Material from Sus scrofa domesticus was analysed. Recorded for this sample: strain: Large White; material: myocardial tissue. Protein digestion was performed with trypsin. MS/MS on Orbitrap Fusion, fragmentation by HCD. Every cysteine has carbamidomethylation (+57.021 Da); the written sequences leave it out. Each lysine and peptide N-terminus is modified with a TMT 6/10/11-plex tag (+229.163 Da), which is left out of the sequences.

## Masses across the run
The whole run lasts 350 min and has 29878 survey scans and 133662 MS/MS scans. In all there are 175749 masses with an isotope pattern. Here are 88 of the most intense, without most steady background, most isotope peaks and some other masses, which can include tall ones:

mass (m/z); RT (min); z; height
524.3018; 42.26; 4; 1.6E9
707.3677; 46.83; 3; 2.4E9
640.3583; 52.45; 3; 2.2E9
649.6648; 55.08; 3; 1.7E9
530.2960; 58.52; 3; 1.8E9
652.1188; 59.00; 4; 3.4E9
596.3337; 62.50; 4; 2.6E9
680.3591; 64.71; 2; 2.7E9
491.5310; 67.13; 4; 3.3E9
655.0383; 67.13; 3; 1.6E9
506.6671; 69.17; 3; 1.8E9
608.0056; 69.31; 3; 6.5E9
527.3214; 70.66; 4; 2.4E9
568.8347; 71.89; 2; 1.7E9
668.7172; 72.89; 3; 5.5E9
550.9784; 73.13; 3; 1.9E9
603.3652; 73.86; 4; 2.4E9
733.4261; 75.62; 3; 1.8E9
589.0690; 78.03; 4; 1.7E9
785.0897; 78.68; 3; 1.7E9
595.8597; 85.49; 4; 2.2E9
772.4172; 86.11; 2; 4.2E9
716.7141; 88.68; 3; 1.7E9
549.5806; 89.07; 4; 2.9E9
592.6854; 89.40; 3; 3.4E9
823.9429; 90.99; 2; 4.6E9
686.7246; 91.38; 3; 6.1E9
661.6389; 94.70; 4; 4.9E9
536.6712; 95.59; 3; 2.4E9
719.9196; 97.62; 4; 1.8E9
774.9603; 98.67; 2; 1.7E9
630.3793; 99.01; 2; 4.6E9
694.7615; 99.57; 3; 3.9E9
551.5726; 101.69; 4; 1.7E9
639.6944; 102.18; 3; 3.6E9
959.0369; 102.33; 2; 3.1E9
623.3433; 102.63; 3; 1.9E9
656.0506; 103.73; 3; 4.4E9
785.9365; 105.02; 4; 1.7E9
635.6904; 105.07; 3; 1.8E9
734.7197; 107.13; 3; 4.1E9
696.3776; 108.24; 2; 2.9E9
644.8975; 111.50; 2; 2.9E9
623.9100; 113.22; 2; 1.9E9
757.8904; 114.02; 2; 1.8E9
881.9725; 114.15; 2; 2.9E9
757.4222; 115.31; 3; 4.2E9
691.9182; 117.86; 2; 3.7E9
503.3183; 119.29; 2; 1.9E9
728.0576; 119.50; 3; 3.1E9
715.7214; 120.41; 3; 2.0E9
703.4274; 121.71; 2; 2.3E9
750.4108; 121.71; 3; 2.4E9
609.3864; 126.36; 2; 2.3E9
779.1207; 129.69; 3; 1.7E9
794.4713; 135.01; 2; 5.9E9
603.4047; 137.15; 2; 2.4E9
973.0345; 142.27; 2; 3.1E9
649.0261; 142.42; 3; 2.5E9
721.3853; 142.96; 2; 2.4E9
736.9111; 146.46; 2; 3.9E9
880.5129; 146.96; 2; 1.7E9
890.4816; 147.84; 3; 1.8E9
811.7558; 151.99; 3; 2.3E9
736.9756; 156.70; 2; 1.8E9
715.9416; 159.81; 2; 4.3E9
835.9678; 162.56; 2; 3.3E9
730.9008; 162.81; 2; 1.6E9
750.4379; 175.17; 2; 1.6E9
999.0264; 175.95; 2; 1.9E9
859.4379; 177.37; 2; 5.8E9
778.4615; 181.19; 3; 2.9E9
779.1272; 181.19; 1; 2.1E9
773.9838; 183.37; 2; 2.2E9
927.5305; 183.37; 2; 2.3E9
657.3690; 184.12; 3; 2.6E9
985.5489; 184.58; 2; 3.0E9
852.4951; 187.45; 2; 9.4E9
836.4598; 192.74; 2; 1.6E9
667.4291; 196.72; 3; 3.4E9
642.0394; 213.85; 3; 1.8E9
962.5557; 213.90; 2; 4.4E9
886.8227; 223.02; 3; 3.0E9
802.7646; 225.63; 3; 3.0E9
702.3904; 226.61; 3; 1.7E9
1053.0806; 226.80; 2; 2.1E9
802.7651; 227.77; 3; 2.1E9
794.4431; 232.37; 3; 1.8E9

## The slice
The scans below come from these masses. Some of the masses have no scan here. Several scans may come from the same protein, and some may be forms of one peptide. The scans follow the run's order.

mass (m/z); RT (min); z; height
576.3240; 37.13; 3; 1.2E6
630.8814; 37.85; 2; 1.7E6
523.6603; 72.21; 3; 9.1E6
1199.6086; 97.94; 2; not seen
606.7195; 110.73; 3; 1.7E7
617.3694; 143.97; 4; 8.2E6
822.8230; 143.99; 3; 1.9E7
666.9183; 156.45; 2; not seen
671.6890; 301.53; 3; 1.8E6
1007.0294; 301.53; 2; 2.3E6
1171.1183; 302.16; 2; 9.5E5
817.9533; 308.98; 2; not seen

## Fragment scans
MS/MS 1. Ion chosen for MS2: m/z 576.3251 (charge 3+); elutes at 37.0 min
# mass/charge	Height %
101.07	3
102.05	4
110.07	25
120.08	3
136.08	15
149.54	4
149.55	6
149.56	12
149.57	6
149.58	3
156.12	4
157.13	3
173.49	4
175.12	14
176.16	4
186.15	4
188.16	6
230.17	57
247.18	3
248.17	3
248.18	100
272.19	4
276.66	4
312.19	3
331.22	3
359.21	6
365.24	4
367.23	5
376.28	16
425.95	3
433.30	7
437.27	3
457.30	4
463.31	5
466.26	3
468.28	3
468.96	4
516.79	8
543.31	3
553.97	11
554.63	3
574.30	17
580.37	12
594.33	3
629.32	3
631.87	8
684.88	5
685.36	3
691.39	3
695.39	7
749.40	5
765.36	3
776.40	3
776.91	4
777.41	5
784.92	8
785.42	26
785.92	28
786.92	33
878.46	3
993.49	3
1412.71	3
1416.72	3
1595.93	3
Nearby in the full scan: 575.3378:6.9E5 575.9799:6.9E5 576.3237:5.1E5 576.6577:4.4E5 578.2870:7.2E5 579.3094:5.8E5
Potential peptides:
1. ESNKDDFGK (0.90)
From: Titin (A0A8D1CN76)
Explained peaks:
102.05	Imm-E
120.08	Imm-F
230.17	intact tag
331.22	a1
359.21	b1
376.28	y1
433.30	y2
516.79	b5++
574.30	b6++
580.37	y3
684.88	y8++
695.39	y4

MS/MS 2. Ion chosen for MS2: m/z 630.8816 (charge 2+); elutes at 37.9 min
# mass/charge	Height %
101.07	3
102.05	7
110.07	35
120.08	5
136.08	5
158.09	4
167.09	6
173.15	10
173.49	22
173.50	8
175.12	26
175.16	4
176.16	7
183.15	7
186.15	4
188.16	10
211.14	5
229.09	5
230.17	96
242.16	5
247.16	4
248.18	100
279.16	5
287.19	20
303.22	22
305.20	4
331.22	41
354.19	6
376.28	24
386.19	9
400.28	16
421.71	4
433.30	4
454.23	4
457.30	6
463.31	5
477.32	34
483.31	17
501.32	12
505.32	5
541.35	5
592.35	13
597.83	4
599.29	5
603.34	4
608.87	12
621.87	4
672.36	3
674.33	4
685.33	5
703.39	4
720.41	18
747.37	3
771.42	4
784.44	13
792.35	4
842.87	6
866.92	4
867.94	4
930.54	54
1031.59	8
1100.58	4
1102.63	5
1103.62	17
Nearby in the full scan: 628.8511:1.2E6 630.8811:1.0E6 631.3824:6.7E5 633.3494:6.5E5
Potential peptides:
1. TPIQDTK (0.95)
From: Titin (A0A8D1CN76)
Explained peaks:
101.07	Imm-Q
230.17	intact tag
303.22	a1
331.22	b1
376.28	y1
400.28	a2
454.23	int(PIQD)
477.32	y2
541.35	b3
592.35	y3
621.87	precursor-H2O++
703.39	y4-NH3
720.41	y4
784.44	b5
930.54	y6

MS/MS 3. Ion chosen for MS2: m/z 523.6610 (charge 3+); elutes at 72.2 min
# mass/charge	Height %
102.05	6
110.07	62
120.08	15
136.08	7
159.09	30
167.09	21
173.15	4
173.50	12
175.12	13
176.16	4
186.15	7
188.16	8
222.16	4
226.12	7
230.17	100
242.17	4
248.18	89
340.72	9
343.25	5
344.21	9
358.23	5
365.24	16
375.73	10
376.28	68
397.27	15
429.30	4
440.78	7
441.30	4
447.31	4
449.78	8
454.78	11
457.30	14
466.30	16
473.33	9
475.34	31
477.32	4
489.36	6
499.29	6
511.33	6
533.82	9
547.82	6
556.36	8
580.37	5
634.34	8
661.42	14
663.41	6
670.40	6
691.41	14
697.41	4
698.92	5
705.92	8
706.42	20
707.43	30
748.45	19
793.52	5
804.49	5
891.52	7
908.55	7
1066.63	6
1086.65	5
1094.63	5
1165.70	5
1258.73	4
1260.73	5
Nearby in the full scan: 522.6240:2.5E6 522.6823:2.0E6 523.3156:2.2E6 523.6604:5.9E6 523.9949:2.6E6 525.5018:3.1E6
Potential peptides:
1. PRPQISWVK (0.99)
From: Titin (A0A8D1CN76)
Explained peaks:
159.09	Imm-W
230.17	intact tag
242.17	b2++
376.28	y1
454.78	b6++
466.30	b2-NH3
475.34	y2
547.82	b7++
580.37	b3
661.42	y3
691.41	b4-NH3
748.45	y4
804.49	b5-NH3
891.52	b6-NH3
908.55	b6
1066.63	a7
1086.65	y7
1094.63	b7

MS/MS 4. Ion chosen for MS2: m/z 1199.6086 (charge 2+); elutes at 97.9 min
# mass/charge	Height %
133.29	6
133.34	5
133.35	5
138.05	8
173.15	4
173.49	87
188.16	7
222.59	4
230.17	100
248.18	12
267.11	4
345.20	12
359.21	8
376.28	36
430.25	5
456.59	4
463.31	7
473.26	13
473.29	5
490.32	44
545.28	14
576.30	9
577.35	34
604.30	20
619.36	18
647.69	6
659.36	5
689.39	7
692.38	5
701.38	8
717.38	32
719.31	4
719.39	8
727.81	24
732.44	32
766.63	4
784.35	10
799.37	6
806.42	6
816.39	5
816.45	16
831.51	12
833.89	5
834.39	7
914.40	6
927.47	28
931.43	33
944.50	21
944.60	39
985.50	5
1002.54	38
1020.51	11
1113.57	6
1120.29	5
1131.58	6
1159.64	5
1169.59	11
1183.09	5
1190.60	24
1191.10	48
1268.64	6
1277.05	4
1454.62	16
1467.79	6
Potential peptides:
1. DQMLVQWHEPVNDGGSK (0.99)
From: Titin (A0A8D1CN76)
Explained peaks:
230.17	intact tag
267.11	int(HE)
345.20	b1
376.28	y1
463.31	y2
473.26	b2
576.30	a3
577.35	y4
604.30	b3
689.39	a4
692.38	y5
717.38	b4
806.42	y6
816.45	b5
927.47	b6-NH3
931.43	b14-NH3++
944.50	b6
1002.54	y8
1131.58	y9
1190.60	precursor-H2O++
1191.10	precursor-NH3++
1268.64	y10
Likely interfering peptide: EADRDDSGTYDLVLENK, charge 2, m/z 1199.61; its peaks: b2 430.25, y2 490.32, b3 545.28, y3 619.36, b4 701.38, y4 732.44, y5 831.51, y6 944.60, b11 1454.62, y11 1467.79

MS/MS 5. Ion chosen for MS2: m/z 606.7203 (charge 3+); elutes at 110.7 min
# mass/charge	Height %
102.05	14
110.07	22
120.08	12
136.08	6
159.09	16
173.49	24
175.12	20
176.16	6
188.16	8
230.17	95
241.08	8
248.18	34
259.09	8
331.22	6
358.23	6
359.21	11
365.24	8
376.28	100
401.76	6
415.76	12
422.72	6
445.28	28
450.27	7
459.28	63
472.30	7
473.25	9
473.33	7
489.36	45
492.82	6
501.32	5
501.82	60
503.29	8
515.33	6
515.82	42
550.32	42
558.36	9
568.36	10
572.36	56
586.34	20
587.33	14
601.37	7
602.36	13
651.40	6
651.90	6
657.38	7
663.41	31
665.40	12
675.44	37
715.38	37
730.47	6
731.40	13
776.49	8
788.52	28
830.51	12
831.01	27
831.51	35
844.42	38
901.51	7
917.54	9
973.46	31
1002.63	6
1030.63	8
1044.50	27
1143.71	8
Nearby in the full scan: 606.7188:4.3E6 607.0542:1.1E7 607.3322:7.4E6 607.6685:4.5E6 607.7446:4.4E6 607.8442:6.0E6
Potential peptides:
1. EKNSILWIK (0.99)
From: Titin (A0A8D1CN76)
Explained peaks:
102.05	Imm-E
159.09	Imm-W
230.17	intact tag
331.22	a1
359.21	b1
376.28	y1
415.76	b3++
450.27	b4-H2O++
459.28	b4++
489.36	y2
515.82	b5++
572.36	b6++
665.40	b7++
675.44	y3
730.47	y8++
788.52	y4
830.51	b3
917.54	b4
1002.63	a5
1030.63	b5
1143.71	b6
Likely interfering peptide: EIDQEAAVEVSQLR, charge 3, m/z 605.99; its peaks: y1 175.12, b2 472.30, y4 503.29, b3 587.33, y5 602.36, b4 715.38, y6 731.40, b5 844.42, y8 901.51

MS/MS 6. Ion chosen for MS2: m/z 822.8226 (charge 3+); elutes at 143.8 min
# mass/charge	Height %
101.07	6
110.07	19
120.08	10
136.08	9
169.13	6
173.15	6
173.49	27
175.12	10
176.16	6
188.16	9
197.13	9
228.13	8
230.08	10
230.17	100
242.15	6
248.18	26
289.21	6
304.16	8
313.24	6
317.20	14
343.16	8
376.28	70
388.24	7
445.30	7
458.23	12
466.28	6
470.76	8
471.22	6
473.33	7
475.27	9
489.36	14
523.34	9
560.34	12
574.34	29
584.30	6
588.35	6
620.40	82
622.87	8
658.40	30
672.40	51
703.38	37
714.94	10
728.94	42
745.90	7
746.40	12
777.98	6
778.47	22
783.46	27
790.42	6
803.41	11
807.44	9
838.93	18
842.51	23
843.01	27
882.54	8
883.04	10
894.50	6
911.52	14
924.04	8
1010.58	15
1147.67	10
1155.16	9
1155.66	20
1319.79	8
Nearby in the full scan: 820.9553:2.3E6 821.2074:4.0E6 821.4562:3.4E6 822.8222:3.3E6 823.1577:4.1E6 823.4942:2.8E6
Potential peptides:
1. SASLDSKPVIVQYPFK (0.99)
From: Titin (A0A8D1CN76)
Explained peaks:
101.07	Imm-Q
120.08	Imm-F
136.08	Imm-Y
169.13	int(PV-CO)
197.13	int(PV)
228.13	int(VQ)
230.17	intact tag
289.21	a1
317.20	b1
376.28	y1
388.24	b2
445.30	int(SK)
475.27	b3
523.34	y2
574.34	b7++
588.35	b4
620.40	y3
622.87	b8++
672.40	b9++
703.38	b5
728.94	b10++
778.47	b11++
783.46	y4
790.42	b6
842.51	b12++
843.01	b12++ isotope
882.54	y11++
883.04	y11++ isotope
894.50	y5-NH3
911.52	y5
924.04	b13++
1010.58	y6
1147.67	b7
1319.79	y9

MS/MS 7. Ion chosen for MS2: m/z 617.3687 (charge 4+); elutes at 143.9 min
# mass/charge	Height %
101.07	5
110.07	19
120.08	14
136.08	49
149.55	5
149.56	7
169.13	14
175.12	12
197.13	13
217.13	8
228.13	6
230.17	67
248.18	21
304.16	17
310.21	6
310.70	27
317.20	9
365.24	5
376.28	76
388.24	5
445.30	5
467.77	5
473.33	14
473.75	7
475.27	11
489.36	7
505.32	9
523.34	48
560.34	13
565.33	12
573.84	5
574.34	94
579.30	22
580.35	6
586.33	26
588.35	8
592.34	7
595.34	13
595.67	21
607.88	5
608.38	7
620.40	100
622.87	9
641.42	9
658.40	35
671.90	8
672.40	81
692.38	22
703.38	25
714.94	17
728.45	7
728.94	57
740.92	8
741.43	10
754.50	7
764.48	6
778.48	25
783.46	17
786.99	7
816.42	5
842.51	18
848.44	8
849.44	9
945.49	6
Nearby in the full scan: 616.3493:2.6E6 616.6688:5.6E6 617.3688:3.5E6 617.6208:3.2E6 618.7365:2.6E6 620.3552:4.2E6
Same neutral mass as scan 6, in a different charge state and at about the same time. Shared peaks include that scan's b9++, b10++, b11++, b12++, y1, y2, y3 and y4.
Potential peptides:
1. SASLDSKPVIVQYPFK (0.99)
From: Titin (A0A8D1CN76)
Explained peaks:
101.07	Imm-Q
120.08	Imm-F
136.08	Imm-Y
169.13	int(PV-CO)
197.13	int(PV)
228.13	int(VQ)
230.17	intact tag
310.21	int(PVI)
310.70	y3++
317.20	b1
376.28	y1
388.24	b2
445.30	int(SK)
475.27	b3
523.34	y2
565.33	b7-H2O++
574.34	b7++
588.35	b4
620.40	y3
622.87	b8++
641.42	int(SKPV)
672.40	b9++
703.38	b5
728.94	b10++
778.48	b11++
783.46	y4
842.51	b12++

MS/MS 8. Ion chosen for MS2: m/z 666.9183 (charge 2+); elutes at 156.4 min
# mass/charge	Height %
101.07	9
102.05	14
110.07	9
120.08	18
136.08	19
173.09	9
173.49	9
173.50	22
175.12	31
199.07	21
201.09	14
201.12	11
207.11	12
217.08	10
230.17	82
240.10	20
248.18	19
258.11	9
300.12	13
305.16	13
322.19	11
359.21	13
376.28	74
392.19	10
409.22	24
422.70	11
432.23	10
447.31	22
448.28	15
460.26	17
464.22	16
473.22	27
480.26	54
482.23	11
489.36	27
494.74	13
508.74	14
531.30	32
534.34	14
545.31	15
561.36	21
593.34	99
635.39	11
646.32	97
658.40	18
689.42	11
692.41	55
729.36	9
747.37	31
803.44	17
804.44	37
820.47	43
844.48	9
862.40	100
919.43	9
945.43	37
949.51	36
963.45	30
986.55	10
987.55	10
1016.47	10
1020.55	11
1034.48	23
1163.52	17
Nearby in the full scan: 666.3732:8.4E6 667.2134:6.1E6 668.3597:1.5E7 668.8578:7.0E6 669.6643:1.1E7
Against scan 5, the neutral mass is about 485.32 Da lighter. Recurring here: scan 5's y1 and y2. Shifted by that mass: that scan's b4 to 432.23 (b2 here), b5 to 545.31 (b3 here), b6 to 658.40 (b4 here).
Potential peptides:
1. N(+0.98)SILWIK (0.70)
2. another sequence or form (0.30)
From: Titin (A0A8D1CN76), if the peptide is right
Explained peaks:
230.17	intact tag
376.28	y1
432.23	b2
489.36	y2
545.31	b3
658.40	b4
844.48	b5

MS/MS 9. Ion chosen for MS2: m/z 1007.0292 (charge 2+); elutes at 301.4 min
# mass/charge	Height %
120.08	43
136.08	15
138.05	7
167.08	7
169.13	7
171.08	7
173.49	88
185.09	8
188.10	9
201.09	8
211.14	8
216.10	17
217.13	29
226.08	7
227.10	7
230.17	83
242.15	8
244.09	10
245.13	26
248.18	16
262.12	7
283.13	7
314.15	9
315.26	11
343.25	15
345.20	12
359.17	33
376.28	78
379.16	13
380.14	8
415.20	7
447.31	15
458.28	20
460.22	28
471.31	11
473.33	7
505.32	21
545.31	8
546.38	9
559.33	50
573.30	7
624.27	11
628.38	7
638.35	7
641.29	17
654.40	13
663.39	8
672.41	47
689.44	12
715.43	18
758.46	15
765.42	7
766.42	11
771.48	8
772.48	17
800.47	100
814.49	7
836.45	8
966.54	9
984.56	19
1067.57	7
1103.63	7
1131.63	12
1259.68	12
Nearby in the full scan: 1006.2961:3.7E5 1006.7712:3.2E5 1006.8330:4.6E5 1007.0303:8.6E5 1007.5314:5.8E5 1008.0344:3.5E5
Potential peptides:
1. DLTIQPSFQLPFNTY (0.99)
From: Titin (A0A8D1CN76)
Explained peaks:
120.08	Imm-F
136.08	Imm-Y
230.17	intact tag
283.13	y2
345.20	b1
359.17	int(PFN)
379.16	y3-H2O
380.14	y3-NH3
458.28	b2
460.22	int(QPSF)
559.33	b3
573.30	int(PSFQL)
624.27	y5-NH3
641.29	y5
654.40	b4-H2O
672.41	b4
772.48	a5
800.47	b5
966.54	b7-H2O
984.56	b7
1103.63	a8
1131.63	b8
1259.68	b9

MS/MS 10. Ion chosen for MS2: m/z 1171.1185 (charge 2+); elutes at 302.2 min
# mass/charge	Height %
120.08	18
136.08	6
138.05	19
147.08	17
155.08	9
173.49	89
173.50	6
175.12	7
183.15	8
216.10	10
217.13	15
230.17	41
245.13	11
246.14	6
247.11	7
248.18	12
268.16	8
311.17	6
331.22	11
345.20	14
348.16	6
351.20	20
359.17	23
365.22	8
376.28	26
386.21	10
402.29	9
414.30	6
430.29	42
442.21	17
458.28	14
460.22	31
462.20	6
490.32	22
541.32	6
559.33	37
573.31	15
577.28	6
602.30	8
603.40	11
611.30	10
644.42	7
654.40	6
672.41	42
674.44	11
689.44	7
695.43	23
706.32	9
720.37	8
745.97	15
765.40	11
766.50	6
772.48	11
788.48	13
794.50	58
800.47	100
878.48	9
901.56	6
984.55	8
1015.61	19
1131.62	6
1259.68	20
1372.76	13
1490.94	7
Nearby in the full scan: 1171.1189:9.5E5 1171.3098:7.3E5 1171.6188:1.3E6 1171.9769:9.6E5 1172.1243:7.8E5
Against scan 9, this peptide measures about 328.18 Da heavier. The peaks in common include scan 9's b1, b2, b3, b4, b5, b7, b8 and b9. Shifted by that mass: that scan's y2 to 611.30 (y5 here).
Potential peptides:
1. DLTIQPSFQLPFNTYTVQ (0.99)
From: Titin (A0A8D1CN76)
Explained peaks:
120.08	Imm-F
136.08	Imm-Y
147.08	y1
230.17	intact tag
246.14	y2
345.20	b1
359.17	int(PFN)
430.29	a2
458.28	b2
460.22	int(QPSF)
541.32	b3-H2O
559.33	b3
573.31	int(PSFQL)
611.30	y5
644.42	a4
654.40	b4-H2O
672.41	b4
772.48	a5
800.47	b5
984.55	b7
1131.62	b8
1259.68	b9
1372.76	b10

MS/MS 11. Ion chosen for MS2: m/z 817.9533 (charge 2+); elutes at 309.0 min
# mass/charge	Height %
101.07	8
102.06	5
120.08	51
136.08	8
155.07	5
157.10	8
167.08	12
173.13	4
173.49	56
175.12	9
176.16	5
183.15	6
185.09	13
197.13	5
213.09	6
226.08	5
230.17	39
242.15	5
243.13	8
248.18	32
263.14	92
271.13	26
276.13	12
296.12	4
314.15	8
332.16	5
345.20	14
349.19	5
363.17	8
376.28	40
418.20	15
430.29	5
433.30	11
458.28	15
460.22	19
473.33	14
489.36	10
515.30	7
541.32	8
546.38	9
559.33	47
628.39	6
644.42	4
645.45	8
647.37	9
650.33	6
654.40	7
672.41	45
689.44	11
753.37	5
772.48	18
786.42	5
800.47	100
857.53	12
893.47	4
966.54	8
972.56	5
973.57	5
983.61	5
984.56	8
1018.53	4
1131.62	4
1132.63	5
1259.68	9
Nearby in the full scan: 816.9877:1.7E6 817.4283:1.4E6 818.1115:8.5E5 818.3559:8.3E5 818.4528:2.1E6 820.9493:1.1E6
Relative to scan 9, this peptide measures about 378.15 Da lighter. Recurring here: scan 9's b1, b2, b3, b4, b5, b7, b8 and b9. Shifted by that mass: scan 9's y5 to 263.14 (y2 here).
Potential peptides:
1. DLTIQPSFQLPF (0.99)
From: Titin (A0A8D1CN76)
Explained peaks:
101.07	Imm-Q
120.08	Imm-F
157.10	int(PS-CO)
167.08	int(PS-H2O)
185.09	int(PS)
230.17	intact tag
242.15	int(IQ)
263.14	y2
276.13	int(FQ)
314.15	int(PSF-H2O)
332.16	int(PSF)
345.20	b1
363.17	int(SFQ)
430.29	a2
458.28	b2
460.22	int(QPSF)
541.32	b3-H2O
559.33	b3
644.42	a4
654.40	b4-H2O
672.41	b4
772.48	a5
800.47	b5
966.54	b7-H2O
984.56	b7
1131.62	b8
1132.63	b8 isotope
1259.68	b9

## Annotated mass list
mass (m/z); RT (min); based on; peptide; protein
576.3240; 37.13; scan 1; ESNKDDFGK; Titin (A0A8D1CN76)
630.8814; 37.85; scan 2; TPIQDTK; Titin (A0A8D1CN76)
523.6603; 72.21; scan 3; PRPQISWVK; Titin (A0A8D1CN76)
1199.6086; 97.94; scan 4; DQMLVQWHEPVNDGGSK; Titin (A0A8D1CN76)
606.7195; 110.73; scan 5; EKNSILWIK; Titin (A0A8D1CN76)
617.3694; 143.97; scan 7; SASLDSKPVIVQYPFK; Titin (A0A8D1CN76)
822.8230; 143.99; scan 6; SASLDSKPVIVQYPFK; Titin (A0A8D1CN76)
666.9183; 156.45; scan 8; N(+0.98)SILWIK (uncertain); Titin (A0A8D1CN76), if the peptide is right
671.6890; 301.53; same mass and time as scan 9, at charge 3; DLTIQPSFQLPFNTY; Titin (A0A8D1CN76)
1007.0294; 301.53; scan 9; DLTIQPSFQLPFNTY; Titin (A0A8D1CN76)
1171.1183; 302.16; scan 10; DLTIQPSFQLPFNTYTVQ; Titin (A0A8D1CN76)
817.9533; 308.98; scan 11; DLTIQPSFQLPF; Titin (A0A8D1CN76)

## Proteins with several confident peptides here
- Scans 1, 2, 3, 4, 5, 6, 7, 9, 10 and 11: 9 peptides of Titin (A0A8D1CN76). These scans cover residues 17904-17921, 17936-17944, 17970-17978, 18085-18100, 18116-18132, 18142-18150 and 18154-18160 of its 27023 residues. Scan 8 may belong here too.